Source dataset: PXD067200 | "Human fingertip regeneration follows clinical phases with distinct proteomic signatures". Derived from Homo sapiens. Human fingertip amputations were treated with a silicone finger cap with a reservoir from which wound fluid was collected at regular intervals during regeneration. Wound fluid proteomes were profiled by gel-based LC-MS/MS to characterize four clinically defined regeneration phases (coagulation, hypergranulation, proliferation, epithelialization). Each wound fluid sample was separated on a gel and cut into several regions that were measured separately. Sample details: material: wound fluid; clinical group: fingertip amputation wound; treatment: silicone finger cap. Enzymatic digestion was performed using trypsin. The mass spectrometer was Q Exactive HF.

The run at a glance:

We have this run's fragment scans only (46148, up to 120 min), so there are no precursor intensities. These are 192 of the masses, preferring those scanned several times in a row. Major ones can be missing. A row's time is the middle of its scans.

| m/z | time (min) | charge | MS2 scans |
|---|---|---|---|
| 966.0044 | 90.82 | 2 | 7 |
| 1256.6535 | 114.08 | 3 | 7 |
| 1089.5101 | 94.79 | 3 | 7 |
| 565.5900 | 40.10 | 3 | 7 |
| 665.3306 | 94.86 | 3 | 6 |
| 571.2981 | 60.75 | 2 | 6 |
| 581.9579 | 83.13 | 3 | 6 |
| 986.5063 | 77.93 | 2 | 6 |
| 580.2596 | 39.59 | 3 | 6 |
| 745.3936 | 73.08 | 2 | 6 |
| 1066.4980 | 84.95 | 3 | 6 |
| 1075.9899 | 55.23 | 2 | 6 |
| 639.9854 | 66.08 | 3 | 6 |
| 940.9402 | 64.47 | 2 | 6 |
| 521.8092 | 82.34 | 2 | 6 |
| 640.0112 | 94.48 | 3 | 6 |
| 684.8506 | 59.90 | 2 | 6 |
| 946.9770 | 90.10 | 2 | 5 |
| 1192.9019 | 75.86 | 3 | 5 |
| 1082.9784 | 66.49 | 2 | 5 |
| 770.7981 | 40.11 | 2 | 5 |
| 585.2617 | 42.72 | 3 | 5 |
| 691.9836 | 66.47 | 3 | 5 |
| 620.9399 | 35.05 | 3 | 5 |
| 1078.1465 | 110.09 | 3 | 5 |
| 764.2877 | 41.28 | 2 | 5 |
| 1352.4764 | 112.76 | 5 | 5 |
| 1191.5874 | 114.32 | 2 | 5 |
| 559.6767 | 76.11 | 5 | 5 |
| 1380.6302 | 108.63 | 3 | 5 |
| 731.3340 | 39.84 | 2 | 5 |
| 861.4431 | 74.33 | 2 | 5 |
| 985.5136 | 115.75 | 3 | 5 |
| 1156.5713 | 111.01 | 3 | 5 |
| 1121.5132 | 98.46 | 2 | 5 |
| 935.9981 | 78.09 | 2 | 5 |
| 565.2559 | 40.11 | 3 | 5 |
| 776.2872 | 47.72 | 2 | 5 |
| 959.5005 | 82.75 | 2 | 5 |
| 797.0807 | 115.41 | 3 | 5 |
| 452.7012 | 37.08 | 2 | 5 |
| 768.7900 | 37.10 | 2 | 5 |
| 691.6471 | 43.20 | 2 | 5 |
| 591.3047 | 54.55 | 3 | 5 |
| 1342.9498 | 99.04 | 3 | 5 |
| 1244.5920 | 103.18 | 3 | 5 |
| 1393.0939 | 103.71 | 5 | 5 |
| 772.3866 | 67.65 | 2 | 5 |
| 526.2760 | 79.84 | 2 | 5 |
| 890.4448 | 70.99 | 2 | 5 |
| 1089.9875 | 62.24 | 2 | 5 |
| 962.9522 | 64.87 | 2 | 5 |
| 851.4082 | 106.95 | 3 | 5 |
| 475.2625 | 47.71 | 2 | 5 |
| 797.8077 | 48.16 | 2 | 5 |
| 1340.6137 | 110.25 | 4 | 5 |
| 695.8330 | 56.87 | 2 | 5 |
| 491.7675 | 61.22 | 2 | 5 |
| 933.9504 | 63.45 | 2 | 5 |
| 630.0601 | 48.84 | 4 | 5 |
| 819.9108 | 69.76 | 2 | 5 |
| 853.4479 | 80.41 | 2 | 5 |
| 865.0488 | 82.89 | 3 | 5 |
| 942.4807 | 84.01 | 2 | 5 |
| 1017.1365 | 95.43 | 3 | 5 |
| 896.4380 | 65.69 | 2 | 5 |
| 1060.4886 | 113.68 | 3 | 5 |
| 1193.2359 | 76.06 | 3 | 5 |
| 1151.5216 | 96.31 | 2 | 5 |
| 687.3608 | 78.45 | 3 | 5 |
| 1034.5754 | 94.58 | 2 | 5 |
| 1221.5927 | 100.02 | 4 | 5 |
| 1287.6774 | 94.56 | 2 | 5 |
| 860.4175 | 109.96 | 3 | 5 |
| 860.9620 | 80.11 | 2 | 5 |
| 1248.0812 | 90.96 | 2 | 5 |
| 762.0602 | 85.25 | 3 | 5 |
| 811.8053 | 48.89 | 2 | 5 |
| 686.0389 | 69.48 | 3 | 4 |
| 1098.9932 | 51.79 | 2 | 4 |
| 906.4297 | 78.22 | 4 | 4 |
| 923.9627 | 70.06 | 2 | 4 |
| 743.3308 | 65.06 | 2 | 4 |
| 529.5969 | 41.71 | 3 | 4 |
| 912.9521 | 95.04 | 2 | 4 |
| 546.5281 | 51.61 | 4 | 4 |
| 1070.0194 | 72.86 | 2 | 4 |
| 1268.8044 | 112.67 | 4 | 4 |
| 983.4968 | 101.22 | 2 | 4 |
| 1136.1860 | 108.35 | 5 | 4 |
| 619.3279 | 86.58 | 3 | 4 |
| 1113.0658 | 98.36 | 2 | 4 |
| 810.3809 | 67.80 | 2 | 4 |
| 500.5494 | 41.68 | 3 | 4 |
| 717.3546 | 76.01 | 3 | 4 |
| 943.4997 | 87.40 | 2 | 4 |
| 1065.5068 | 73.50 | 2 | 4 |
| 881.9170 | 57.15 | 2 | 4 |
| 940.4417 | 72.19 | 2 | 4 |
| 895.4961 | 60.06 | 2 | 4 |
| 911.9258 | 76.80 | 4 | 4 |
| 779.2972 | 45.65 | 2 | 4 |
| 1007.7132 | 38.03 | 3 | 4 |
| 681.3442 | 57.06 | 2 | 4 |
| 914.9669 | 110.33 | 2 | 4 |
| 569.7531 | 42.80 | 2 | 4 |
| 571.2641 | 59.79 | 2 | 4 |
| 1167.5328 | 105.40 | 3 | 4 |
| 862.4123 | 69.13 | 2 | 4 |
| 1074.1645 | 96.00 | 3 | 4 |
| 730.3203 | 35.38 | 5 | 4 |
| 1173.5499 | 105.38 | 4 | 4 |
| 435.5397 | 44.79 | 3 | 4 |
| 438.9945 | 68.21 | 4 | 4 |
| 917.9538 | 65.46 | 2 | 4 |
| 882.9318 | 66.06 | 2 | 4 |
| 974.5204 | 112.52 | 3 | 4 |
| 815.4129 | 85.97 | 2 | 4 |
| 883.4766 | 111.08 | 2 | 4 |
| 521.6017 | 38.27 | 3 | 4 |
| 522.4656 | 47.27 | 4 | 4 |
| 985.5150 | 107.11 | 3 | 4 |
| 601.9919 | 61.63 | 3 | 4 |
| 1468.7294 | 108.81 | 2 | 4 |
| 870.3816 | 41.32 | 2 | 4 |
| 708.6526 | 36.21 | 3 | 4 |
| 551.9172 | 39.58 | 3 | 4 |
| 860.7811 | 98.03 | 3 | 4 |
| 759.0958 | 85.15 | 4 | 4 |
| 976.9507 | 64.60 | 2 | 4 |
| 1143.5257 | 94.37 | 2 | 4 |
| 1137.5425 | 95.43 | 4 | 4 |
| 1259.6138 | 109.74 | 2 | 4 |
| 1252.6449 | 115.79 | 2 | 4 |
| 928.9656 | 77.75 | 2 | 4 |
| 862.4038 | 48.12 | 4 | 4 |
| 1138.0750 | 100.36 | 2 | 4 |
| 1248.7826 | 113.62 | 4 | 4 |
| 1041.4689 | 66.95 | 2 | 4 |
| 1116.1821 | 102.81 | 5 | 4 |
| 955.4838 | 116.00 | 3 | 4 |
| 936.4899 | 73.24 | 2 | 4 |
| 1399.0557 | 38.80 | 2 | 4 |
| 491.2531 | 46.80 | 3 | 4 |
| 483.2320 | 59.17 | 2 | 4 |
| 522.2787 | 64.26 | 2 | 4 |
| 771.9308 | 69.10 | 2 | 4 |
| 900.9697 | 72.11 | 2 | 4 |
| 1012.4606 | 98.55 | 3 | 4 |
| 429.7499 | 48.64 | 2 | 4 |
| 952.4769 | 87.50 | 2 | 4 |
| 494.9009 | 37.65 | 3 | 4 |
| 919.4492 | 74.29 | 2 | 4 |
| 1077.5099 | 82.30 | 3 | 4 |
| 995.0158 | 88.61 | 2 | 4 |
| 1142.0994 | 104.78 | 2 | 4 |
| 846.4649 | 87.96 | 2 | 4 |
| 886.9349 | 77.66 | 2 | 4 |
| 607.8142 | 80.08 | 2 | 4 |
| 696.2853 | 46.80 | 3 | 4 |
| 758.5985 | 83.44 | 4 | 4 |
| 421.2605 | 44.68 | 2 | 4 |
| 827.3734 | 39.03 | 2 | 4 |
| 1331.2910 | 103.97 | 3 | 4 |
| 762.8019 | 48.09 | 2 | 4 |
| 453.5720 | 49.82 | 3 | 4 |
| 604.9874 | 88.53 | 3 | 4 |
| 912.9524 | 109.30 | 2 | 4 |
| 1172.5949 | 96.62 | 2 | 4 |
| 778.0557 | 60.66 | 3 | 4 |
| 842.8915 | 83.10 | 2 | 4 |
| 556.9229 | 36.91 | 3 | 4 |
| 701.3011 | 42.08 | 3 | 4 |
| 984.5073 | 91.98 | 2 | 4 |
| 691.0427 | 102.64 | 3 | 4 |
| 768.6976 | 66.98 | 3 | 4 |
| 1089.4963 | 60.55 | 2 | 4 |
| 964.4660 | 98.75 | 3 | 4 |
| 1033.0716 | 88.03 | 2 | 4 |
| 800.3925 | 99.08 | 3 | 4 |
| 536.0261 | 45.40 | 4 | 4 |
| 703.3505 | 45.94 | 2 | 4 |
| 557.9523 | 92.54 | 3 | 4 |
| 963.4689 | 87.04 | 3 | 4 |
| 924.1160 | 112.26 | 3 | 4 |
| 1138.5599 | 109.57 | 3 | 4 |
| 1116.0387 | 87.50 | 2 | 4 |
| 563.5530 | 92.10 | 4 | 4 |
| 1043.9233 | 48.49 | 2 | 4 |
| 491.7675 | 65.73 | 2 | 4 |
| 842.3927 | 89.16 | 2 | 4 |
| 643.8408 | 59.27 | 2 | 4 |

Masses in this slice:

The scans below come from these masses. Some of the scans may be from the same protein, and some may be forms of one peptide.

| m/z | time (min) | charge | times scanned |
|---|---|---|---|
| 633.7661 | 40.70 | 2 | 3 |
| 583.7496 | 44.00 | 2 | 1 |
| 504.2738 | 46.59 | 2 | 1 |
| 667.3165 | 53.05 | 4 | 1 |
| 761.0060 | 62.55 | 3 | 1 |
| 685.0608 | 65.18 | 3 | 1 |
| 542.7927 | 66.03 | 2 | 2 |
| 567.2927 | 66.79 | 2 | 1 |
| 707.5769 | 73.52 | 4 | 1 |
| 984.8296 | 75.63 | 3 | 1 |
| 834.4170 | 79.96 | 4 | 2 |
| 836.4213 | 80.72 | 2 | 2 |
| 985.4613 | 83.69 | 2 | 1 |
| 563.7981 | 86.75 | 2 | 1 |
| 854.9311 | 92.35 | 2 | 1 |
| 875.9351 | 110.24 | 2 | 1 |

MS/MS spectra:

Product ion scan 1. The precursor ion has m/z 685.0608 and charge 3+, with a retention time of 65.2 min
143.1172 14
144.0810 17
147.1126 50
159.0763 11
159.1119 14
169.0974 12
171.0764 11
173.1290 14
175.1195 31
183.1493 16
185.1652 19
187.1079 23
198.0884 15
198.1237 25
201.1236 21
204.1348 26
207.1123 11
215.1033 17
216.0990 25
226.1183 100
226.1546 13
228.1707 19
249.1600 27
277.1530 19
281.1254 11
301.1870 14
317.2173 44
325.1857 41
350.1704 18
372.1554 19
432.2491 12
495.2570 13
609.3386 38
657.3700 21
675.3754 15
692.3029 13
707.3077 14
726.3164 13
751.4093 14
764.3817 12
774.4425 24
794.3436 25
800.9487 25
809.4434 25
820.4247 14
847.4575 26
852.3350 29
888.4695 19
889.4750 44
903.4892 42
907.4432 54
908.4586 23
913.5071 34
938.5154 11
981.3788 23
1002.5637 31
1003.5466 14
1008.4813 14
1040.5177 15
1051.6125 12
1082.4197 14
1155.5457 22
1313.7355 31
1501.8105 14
Likeliest peptide: KVPQVSTPTLVEVSRS(fo)LGK, 0.50; or KVPQVSTPTLVEVS(fo)RSLGK, 0.35
Source protein: Albumin (ALB, P02769, Bos taurus), a common contaminant
Annotated peaks (top candidate):
y(1): 147.1126
y(2): 204.1348
y(3): 317.2173
y(3)^2: 159.1119
y(4): 432.2491
y(6): 675.3754
y(7): 774.4425
y(8): 903.4892
y(9): 1002.5637
y(12): 1313.7355
y(12)^2: 657.3700
y(14): 1501.8105
y(14)^2: 751.4093
y(15)^2: 800.9487
y(17)^2: 913.5071
y(17)^3: 609.3386
b(2): 228.1707
b(9): 938.5154
b(10): 1051.6125
y(2)-NH3: 187.1079
int(VPQ): 325.1857

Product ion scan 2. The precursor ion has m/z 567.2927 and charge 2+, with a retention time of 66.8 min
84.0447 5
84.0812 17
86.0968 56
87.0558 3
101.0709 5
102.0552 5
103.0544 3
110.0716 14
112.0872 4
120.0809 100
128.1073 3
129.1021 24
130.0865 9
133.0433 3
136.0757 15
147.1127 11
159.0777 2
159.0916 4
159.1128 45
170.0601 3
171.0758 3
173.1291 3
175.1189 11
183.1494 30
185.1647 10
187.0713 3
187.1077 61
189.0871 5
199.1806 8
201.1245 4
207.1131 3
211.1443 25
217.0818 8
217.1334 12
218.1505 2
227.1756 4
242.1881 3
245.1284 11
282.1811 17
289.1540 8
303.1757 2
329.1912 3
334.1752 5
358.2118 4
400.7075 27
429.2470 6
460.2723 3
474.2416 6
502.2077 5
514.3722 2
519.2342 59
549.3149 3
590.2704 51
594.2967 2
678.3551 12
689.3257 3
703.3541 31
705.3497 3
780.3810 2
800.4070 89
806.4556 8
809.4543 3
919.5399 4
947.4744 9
Likeliest peptide: no peptide assigned

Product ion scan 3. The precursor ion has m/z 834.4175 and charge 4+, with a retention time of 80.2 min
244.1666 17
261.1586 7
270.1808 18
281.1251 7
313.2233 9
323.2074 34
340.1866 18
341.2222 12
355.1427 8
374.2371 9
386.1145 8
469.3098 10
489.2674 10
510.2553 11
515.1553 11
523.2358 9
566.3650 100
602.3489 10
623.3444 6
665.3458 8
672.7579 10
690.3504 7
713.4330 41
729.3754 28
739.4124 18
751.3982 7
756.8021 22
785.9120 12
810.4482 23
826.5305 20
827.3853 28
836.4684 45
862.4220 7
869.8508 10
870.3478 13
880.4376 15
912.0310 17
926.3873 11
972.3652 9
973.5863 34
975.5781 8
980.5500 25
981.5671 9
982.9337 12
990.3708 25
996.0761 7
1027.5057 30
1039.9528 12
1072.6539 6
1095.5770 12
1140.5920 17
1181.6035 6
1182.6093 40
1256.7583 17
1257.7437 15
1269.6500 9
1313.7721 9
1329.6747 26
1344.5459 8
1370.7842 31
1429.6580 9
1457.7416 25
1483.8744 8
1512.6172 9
Likeliest peptide: SC(cam)DKTHTC(cam)PPC(cam)PAPELLGGPSVFLFPPKPK, 0.99
Source protein: Immunoglobulin gamma-1 heavy chain (P0DOX5) (or a close relative)
Annotated peaks:
y(2): 244.1666
y(4): 469.3098
y(5): 566.3650
y(6): 713.4330
y(7): 826.5305
y(8): 973.5863
y(9): 1072.6539
y(11): 1256.7583
y(12): 1313.7721
y(13): 1370.7842
y(14): 1483.8744
y(17)^2: 912.0310
y(19)^2: 996.0761
b(8): 990.3708
b(11)^2: 672.7579
b(13): 1512.6172
b(13)^2: 756.8021
b(15)^2: 869.8508
b(16)^2: 926.3873
b(17)^2: 982.9337
b(19)^2: 1039.9528
b(8)-H2O: 972.3652
int(FL): 261.1586
int(PPK): 323.2074
int(PEL): 340.1866
int(C(cam)PP): 355.1427
int(PPC(cam)PA): 523.2358
b(15)^2 13C: 870.3478

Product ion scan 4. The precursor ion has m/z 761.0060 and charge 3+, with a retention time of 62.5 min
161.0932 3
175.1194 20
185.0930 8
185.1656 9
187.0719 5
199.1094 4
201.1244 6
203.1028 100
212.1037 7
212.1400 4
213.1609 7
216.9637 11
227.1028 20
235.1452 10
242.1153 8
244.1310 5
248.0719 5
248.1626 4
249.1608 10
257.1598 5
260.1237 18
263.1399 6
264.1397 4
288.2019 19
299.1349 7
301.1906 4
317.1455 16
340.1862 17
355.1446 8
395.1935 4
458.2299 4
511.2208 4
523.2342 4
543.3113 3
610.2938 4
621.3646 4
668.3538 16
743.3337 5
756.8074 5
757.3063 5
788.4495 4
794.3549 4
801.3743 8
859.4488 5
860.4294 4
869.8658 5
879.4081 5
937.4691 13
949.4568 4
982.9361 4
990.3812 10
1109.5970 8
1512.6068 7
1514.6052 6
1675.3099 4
Relative to scan 3, this peptide measures about 1053.64 Da lighter. Recurring here: scan 3's b(8), b(13), b(13)^2, b(15)^2 and b(17)^2. Moved by the same mass: scan 3's y(12) to 260.1237 (y(3) here), y(13) to 317.1455 (y(4) here).
Likeliest peptide: SC(cam)DKTHTC(cam)PPC(cam)PAPELLGGPS, 0.90
Source protein: Immunoglobulin gamma-1 heavy chain (P0DOX5) (or a close relative)
Annotated peaks:
y(2): 203.1028
y(3): 260.1237
y(4): 317.1455
y(6): 543.3113
b(2): 248.0719
b(8): 990.3812
b(13): 1512.6068
b(13)^2: 756.8074
b(15)^2: 869.8658
b(17)^2: 982.9361
y(2)-H2O: 185.0930
y(3)-H2O: 242.1153
y(4)-H2O: 299.1349
int(GGP): 212.1037
int(PEL): 340.1862
int(C(cam)PP): 355.1446
int(PAPE): 395.1935
int(PPC(cam)PA): 523.2342
int(PAPELL): 621.3646
b(13)^2 13C: 757.3063

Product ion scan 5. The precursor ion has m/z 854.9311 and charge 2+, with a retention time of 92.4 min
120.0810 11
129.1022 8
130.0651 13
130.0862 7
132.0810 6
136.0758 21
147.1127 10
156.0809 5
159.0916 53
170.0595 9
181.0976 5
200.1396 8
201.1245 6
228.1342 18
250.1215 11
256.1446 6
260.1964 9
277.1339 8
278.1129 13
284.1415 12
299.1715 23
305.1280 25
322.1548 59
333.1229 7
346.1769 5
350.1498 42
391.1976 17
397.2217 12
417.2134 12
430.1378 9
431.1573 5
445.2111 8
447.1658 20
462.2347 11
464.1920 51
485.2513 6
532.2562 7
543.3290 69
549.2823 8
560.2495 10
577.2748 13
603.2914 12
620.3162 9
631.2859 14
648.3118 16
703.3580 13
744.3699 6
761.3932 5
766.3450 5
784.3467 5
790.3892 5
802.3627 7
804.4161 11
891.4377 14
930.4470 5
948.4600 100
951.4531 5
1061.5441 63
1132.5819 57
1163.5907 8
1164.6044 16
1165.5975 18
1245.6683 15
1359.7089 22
Likeliest peptide: WYNLAIGSTC(cam)PWLK, 0.99
Source protein: Protein AMBP (AMBP, P02760)
Annotated peaks:
y(1): 147.1127
y(2): 260.1964
y(4): 543.3290
y(5): 703.3580
y(7): 891.4377
y(8): 948.4600
y(9): 1061.5441
y(10): 1132.5819
y(11): 1245.6683
y(12): 1359.7089
b(2): 350.1498
b(3): 464.1920
b(4): 577.2748
b(5): 648.3118
b(6): 761.3932
y(1)-H2O: 129.1022
y(1)-NH3: 130.0862
y(8)-H2O: 930.4470
b(3)-NH3: 447.1658
b(4)-NH3: 560.2495
b(5)-NH3: 631.2859
b(6)-NH3: 744.3699
a(2): 322.1548
a(4): 549.2823
a(5): 620.3162
int(NL-CO): 200.1396
int(NL): 228.1342
int(PW-CO): 256.1446
int(YN): 278.1129
int(PW): 284.1415
int(NLA): 299.1715
int(YNL): 391.1976
int(PWL): 397.2217
int(YNLA): 462.2347
Imm-Y: 136.0758
Imm-W: 159.0916

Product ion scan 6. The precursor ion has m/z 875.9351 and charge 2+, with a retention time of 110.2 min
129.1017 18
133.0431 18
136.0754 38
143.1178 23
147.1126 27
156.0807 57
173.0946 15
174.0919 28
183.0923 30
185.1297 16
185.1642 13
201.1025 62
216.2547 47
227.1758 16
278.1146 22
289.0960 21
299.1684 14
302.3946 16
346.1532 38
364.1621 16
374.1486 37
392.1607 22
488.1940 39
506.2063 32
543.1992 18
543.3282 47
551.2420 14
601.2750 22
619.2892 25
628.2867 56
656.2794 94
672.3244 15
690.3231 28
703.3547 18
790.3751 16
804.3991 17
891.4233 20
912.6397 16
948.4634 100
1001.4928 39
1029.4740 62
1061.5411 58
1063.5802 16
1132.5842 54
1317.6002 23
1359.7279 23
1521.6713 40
Compared with scan 5, this peptide measures about 42.01 Da heavier. The peaks in common include that scan's y(1), y(4), y(5), y(7), y(8), y(9), y(10) and y(12). Shifted by that mass: scan 5's b(2) to 392.1607, b(3) to 506.2063, b(4) to 619.2892, b(5) to 690.3231.
Likeliest peptide: (ac)-WYNLAIGSTC(cam)PWLK, 0.85
Source protein: Protein AMBP (AMBP, P02760)
Annotated peaks:
y(1): 147.1126
y(4): 543.3282
y(5): 703.3547
y(6): 804.3991
y(7): 891.4233
y(8): 948.4634
y(9): 1061.5411
y(10): 1132.5842
y(12): 1359.7279
b(2): 392.1607
b(3): 506.2063
b(4): 619.2892
b(5): 690.3231
y(1)-H2O: 129.1017
b(2)-H2O: 374.1486
b(3)-H2O: 488.1940
b(4)-H2O: 601.2750
b(5)-H2O: 672.3244
a(1): 201.1025
a(2): 364.1621
int(LA): 185.1297
int(YN): 278.1146
int(NLA): 299.1684
Imm-C(cam): 133.0431
Imm-Y: 136.0754

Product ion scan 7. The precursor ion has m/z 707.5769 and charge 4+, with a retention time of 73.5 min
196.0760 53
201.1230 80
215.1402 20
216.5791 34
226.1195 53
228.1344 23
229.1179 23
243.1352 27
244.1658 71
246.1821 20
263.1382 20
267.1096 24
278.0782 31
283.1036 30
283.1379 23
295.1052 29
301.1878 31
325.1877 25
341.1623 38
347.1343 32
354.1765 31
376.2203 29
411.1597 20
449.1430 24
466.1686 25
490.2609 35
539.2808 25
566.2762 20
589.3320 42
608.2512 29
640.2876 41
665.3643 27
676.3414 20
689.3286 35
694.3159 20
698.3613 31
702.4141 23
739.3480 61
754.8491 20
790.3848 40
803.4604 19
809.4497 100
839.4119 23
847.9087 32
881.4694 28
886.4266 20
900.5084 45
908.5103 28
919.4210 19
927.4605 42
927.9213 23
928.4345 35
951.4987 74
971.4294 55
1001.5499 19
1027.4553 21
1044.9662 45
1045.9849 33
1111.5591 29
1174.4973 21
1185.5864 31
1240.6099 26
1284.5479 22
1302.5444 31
Likeliest peptide: (+26)-WQQGNVFSC(cam)SVMHEALHNHYTQK, 0.85
Source protein: Immunoglobulin gamma-1 heavy chain (P0DOX5) (or a close relative)
Annotated peaks:
y(3): 376.2203
y(4): 539.2808
y(5): 676.3414
y(5)^3: 226.1195
y(6): 790.3848
y(7): 927.4605
y(9): 1111.5591
y(10): 1240.6099
y(11)^2: 689.3286
y(12)^2: 754.8491
y(14)^2: 847.9087
y(15)^2: 927.9213
y(16)^2: 971.4294
y(17)^2: 1044.9662
b(2): 341.1623
b(5): 640.2876
b(6): 739.3480
b(7): 886.4266
y(15)-NH3^2: 919.4210
b(11)-NH3: 1302.5444

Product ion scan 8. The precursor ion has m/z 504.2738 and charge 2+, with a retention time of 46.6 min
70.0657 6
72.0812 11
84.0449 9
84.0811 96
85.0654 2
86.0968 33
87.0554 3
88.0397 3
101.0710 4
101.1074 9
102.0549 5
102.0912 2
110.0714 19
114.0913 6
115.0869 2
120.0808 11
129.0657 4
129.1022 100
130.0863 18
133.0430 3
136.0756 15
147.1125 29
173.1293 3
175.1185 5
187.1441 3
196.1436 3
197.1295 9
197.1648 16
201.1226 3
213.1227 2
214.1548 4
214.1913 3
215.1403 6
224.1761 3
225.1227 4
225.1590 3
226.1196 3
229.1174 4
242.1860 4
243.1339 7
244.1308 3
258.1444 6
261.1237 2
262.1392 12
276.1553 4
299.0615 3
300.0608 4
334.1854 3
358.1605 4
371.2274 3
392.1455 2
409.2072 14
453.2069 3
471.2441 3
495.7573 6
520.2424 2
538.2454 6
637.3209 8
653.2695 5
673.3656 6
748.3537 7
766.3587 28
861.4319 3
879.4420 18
Likeliest peptide: KEIVEDFK, 0.55; or KEIVEFDK, 0.35
Source protein: Phospholipid-transporting ATPase IB (ATP8A2, Q9NTI2), if the peptide is right
Annotated peaks (top candidate):
y(1): 147.1125
y(3): 409.2072
y(4): 538.2454
y(5): 637.3209
y(7): 879.4420
b(2): 258.1444
b(3): 371.2274
b(7): 861.4319
y(1)-H2O: 129.1022
y(1)-NH3: 130.0863
y(4)-H2O: 520.2424
a(1): 101.1074
p-NH3^2: 495.7573
int(EDF): 392.1455
int(EIVE): 471.2441
Imm-V: 72.0812
Imm-E-H2O: 84.0449
Imm-K-NH3: 84.0811
Imm-L/I: 86.0968
Imm-D: 88.0397
Imm-E: 102.0549
Imm-F: 120.0808

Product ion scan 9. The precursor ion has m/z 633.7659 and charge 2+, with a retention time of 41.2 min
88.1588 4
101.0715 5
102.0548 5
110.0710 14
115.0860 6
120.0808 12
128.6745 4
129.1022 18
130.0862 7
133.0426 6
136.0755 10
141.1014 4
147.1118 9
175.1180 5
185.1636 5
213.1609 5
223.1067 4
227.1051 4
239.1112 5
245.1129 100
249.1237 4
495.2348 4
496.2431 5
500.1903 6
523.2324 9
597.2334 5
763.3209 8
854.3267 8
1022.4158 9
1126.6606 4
Likeliest peptide: THTC(cam)PPC(cam)PAPE, 0.99
Source protein: Immunoglobulin gamma-1 heavy chain (P0DOX5) (or a close relative)
Annotated peaks:
y(2): 245.1129
b(2): 239.1112
b(4): 500.1903
b(7): 854.3267
b(9): 1022.4158
y(2)-H2O: 227.1051
int(PPC(cam)PA): 523.2324
Imm-E: 102.0548
Imm-H: 110.0710
Imm-C(cam): 133.0426

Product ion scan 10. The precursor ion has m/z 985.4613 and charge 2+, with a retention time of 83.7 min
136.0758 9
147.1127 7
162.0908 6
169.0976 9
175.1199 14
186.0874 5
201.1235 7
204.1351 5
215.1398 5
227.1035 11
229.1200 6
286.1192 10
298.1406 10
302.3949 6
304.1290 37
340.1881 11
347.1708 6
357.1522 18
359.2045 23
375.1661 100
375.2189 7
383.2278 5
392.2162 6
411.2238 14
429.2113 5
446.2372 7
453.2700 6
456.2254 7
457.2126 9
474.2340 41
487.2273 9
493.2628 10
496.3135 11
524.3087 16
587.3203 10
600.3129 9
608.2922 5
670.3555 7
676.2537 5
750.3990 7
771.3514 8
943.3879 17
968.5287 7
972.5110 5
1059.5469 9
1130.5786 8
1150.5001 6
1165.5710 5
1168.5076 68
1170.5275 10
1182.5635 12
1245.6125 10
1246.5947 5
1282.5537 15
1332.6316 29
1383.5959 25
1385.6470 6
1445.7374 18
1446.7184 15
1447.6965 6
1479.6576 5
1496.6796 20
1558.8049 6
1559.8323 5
Likeliest peptide: (ac)-FNAVLTNPQGDYDTSTGK, 0.80
Source protein: Complement C1q subcomponent subunit C (C1QC, P02747), if the peptide is right
Annotated peaks:
y(1): 147.1127
y(2): 204.1351
y(4): 392.2162
y(5): 493.2628
y(6): 608.2922
y(7): 771.3514
y(9): 943.3879
y(11): 1168.5076
y(12): 1282.5537
y(13): 1383.5959
y(14): 1496.6796
b(2): 304.1290
b(3): 375.1661
b(4): 474.2340
b(5): 587.3203
y(11)-H2O: 1150.5001
y(14)-NH3: 1479.6576
b(2)-H2O: 286.1192
b(3)-H2O: 357.1522
b(4)-H2O: 456.2254
b(4)-NH3: 457.2126
b(6)-H2O: 670.3555
b(11)-NH3: 1182.5635
a(1): 162.0908
a(3): 347.1708
a(4): 446.2372
int(NA): 186.0874
int(LT): 215.1398
int(PQGDYD): 676.2537
Imm-Y: 136.0758

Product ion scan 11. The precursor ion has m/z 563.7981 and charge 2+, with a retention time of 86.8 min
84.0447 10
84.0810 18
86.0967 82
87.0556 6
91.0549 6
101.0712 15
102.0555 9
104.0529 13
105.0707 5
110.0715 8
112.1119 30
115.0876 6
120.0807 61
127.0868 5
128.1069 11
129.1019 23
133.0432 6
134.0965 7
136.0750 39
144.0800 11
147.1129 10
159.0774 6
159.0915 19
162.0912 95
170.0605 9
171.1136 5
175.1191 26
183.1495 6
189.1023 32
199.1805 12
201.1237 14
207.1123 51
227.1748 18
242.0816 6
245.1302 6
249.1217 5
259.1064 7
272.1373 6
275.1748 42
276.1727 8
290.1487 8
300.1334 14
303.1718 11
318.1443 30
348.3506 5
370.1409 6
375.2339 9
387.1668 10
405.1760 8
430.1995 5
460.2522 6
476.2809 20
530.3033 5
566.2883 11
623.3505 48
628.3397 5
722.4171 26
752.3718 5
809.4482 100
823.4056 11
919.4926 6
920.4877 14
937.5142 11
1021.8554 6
Likeliest peptide: (ac)-FQSVFTVTR, 0.85
Source protein: Complement C1q subcomponent subunit C (C1QC, P02747)
Annotated peaks:
y(1): 175.1191
y(3): 375.2339
y(4): 476.2809
y(5): 623.3505
y(6): 722.4171
y(7): 809.4482
y(8): 937.5142
b(2): 318.1443
b(3): 405.1760
y(5)-H2O^2: 303.1718
y(8)-H2O: 919.4926
y(8)-NH3: 920.4877
y(8)-H2O^2: 460.2522
b(2)-H2O: 300.1334
b(3)-H2O: 387.1668
a(1): 162.0912
a(2): 290.1487
int(TV): 201.1237
int(FT): 249.1217
Imm-Q-NH3: 84.0447
Imm-Q: 101.0712
Imm-F: 120.0807

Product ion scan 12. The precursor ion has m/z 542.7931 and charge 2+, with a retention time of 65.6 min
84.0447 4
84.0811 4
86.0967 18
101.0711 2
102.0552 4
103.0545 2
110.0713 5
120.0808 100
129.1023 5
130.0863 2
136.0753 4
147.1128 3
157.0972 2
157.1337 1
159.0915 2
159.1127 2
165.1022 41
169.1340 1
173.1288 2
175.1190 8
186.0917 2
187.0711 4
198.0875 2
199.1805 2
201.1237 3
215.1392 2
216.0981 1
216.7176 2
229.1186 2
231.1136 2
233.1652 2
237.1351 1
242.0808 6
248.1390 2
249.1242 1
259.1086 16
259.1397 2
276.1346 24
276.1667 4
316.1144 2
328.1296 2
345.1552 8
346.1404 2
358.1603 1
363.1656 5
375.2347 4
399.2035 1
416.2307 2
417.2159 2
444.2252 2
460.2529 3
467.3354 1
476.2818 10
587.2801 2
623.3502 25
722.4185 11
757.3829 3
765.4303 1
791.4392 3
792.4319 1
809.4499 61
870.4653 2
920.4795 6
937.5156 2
Compared with scan 11, the neutral mass is about 42.01 Da lighter. The peaks in common include that scan's y(1), y(3), y(4), y(5), y(6), y(7) and y(8). Shifted by that mass: scan 11's b(2) to 276.1346, b(3) to 363.1656.
Likeliest peptide: FQSVFTVTR, 0.99
Source protein: Complement C1q subcomponent subunit C (C1QC, P02747)
Annotated peaks:
y(1): 175.1190
y(2): 276.1667
y(3): 375.2347
y(4): 476.2818
y(5): 623.3502
y(6): 722.4185
y(7): 809.4499
y(8): 937.5156
b(2): 276.1346
b(3): 363.1656
y(2)-NH3: 259.1397
y(7)-H2O: 791.4392
y(7)-NH3: 792.4319
y(8)-NH3: 920.4795
y(8)-H2O^2: 460.2529
b(2)-NH3: 259.1086
b(3)-H2O: 345.1552
b(3)-NH3: 346.1404
b(4)-H2O: 444.2252
a(2): 248.1390
int(TV-CO): 173.1288
int(QS-H2O): 198.0875
int(TV): 201.1237
int(QS): 216.0981
int(FT-H2O): 231.1136
int(FT): 249.1242
Imm-Q-NH3: 84.0447
Imm-Q: 101.0711
Imm-F: 120.0808

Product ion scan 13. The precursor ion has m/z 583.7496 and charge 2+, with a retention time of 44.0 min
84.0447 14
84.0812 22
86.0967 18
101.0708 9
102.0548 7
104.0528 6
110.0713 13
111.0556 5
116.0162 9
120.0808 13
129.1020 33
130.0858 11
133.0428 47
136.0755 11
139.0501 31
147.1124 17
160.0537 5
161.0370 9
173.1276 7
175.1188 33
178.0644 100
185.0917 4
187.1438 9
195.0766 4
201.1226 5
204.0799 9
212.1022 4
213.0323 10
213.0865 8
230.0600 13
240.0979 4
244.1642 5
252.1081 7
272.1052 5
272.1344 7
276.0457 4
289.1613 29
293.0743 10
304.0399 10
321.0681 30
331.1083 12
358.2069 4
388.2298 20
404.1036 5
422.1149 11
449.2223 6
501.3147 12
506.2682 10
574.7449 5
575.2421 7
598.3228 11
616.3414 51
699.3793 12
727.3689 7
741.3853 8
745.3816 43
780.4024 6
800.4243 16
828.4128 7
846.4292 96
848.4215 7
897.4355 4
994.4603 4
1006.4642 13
Likeliest peptide: C(cam)C(cam)TKPESER, 0.99
Source protein: Albumin (ALB, P02769, Bos taurus), a common contaminant
Annotated peaks:
y(1): 175.1188
y(6): 745.3816
y(7): 846.4292
y(8): 1006.4642
b(2): 321.0681
b(3): 422.1149
y(4)-NH3^2: 252.1081
y(6)-H2O: 727.3689
y(7)-H2O: 828.4128
b(3)-H2O: 404.1036
a(1): 133.0428
a(2): 293.0743
p-H2O^2: 574.7449
Imm-E-H2O: 84.0447
Imm-K-NH3: 84.0812
Imm-E: 102.0548

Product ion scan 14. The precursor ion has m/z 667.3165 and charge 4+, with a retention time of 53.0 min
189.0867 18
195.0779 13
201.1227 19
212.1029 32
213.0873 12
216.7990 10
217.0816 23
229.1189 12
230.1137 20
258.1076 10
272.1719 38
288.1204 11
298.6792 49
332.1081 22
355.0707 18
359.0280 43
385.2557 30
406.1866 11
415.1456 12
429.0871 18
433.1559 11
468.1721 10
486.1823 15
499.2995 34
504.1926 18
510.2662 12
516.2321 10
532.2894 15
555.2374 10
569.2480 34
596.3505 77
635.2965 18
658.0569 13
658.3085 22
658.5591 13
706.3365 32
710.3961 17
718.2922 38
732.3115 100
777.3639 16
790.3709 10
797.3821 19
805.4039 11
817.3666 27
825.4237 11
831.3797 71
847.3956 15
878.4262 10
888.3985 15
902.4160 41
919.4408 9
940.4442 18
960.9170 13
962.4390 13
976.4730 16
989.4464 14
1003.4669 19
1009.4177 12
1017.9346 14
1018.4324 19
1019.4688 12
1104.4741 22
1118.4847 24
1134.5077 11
Likeliest peptide: N(deam)TLYLNMNSLRPEDTAVYYC(cam)AR at M+1, 0.65; or NTLYLN(deam)MNSLRPEDTAVYYC(cam)AR at M+1, 0.15; or NTLYLNMN(deam)SLRPEDTAVYYC(cam)AR at M+1, 0.10
Source protein: Immunoglobulin gamma-1 heavy chain (P0DOX5)
Annotated peaks (top candidate):
y(3): 406.1866
y(4): 569.2480
y(5): 732.3115
y(6): 831.3797
y(7): 902.4160
y(8): 1003.4669
y(9): 1118.4847
b(2): 217.0816
a(2): 189.0867
int(DTA): 288.1204

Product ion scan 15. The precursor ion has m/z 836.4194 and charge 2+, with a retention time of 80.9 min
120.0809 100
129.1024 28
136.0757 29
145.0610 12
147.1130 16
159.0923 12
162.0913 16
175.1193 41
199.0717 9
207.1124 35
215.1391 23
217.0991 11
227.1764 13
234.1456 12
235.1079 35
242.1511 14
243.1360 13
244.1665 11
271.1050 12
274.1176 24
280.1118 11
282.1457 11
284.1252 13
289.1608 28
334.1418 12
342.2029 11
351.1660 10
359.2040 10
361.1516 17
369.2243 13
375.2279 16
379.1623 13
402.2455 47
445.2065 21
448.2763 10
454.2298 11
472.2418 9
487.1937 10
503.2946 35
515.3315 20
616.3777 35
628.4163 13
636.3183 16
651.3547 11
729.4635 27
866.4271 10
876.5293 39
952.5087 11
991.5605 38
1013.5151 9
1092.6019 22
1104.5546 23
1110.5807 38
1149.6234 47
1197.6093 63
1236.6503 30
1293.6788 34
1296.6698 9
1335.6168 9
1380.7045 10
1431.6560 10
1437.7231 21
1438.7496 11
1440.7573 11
Likeliest peptide: FSGSGAGTDFTLK(fo)ISR, 0.30
Source protein: Probable non-functional immunoglobulin kappa variable 2D-24 (IGKV2D-24, A0A075B6R9) (or a close relative), if the peptide is right
Annotated peaks:
y(1): 175.1193
y(3): 375.2279
y(11): 1236.6503
y(12): 1293.6788
y(13): 1380.7045
y(14): 1437.7231
b(2): 235.1079
b(4): 379.1623
b(2)-H2O: 217.0991
b(3)-H2O: 274.1176
b(4)-H2O: 361.1516
a(2): 207.1124
a(4): 351.1660
Imm-F: 120.0809

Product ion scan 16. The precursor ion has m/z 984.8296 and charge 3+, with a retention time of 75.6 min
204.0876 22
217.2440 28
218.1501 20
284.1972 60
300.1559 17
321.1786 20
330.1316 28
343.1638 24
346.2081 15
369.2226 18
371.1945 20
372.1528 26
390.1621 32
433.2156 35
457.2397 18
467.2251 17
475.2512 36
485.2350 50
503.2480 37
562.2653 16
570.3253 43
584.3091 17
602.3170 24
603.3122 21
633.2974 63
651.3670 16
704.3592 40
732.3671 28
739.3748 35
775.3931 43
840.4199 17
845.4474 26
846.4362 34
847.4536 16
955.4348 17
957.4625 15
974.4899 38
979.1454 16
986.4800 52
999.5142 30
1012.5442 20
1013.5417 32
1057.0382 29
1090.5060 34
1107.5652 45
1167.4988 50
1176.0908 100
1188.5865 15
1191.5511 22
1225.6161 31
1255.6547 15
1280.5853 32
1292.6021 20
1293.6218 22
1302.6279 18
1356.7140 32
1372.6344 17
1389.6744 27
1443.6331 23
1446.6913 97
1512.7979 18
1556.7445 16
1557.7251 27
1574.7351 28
Likeliest peptide: none found

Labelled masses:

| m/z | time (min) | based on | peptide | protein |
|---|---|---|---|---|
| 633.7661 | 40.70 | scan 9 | THTC(cam)PPC(cam)PAPE | Immunoglobulin gamma-1 heavy chain (P0DOX5) (or a close relative) |
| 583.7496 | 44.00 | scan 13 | C(cam)C(cam)TKPESER | ALB of Bos taurus, a contaminant |
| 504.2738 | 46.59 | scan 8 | KEIVEDFK (uncertain) | ATP8A2, if the peptide is right |
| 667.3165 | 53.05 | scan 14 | N(deam)TLYLNMNSLRPEDTAVYYC(cam)AR at M+1 (uncertain) | Immunoglobulin gamma-1 heavy chain (P0DOX5) |
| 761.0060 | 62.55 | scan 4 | SC(cam)DKTHTC(cam)PPC(cam)PAPELLGGPS | Immunoglobulin gamma-1 heavy chain (P0DOX5) (or a close relative) |
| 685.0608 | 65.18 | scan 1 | KVPQVSTPTLVEVSRS(fo)LGK (site uncertain) | ALB of Bos taurus, a contaminant |
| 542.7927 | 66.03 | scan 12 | FQSVFTVTR | C1QC |
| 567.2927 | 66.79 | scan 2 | no label | - |
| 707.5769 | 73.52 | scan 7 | (+26)-WQQGNVFSC(cam)SVMHEALHNHYTQK | Immunoglobulin gamma-1 heavy chain (P0DOX5) (or a close relative) |
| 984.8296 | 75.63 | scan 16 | no label | - |
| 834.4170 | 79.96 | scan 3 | SC(cam)DKTHTC(cam)PPC(cam)PAPELLGGPSVFLFPPKPK | Immunoglobulin gamma-1 heavy chain (P0DOX5) (or a close relative) |
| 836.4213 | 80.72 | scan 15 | FSGSGAGTDFTLK(fo)ISR (only a guess) | IGKV2D-24 (or a close relative), if the peptide is right |
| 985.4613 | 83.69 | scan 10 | (ac)-FNAVLTNPQGDYDTSTGK (uncertain) | C1QC, if the peptide is right |
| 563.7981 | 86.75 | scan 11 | (ac)-FQSVFTVTR | C1QC |
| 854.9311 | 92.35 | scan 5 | WYNLAIGSTC(cam)PWLK | AMBP |
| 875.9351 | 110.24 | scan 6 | (ac)-WYNLAIGSTC(cam)PWLK | AMBP |

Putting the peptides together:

- Scans 1 and 13: 2 peptides of Albumin (ALB, P02769, Bos taurus), a common contaminant. These scans cover residues 437-455 and 460-468 of its 607 residues.
- Scans 3, 4, 7, 9 and 14: 5 peptides of Immunoglobulin gamma-1 heavy chain (P0DOX5). These scans cover residues 77-98, 221-250 and 419-441 of its 449 residues. 4 of the peptides could also come from a close relative.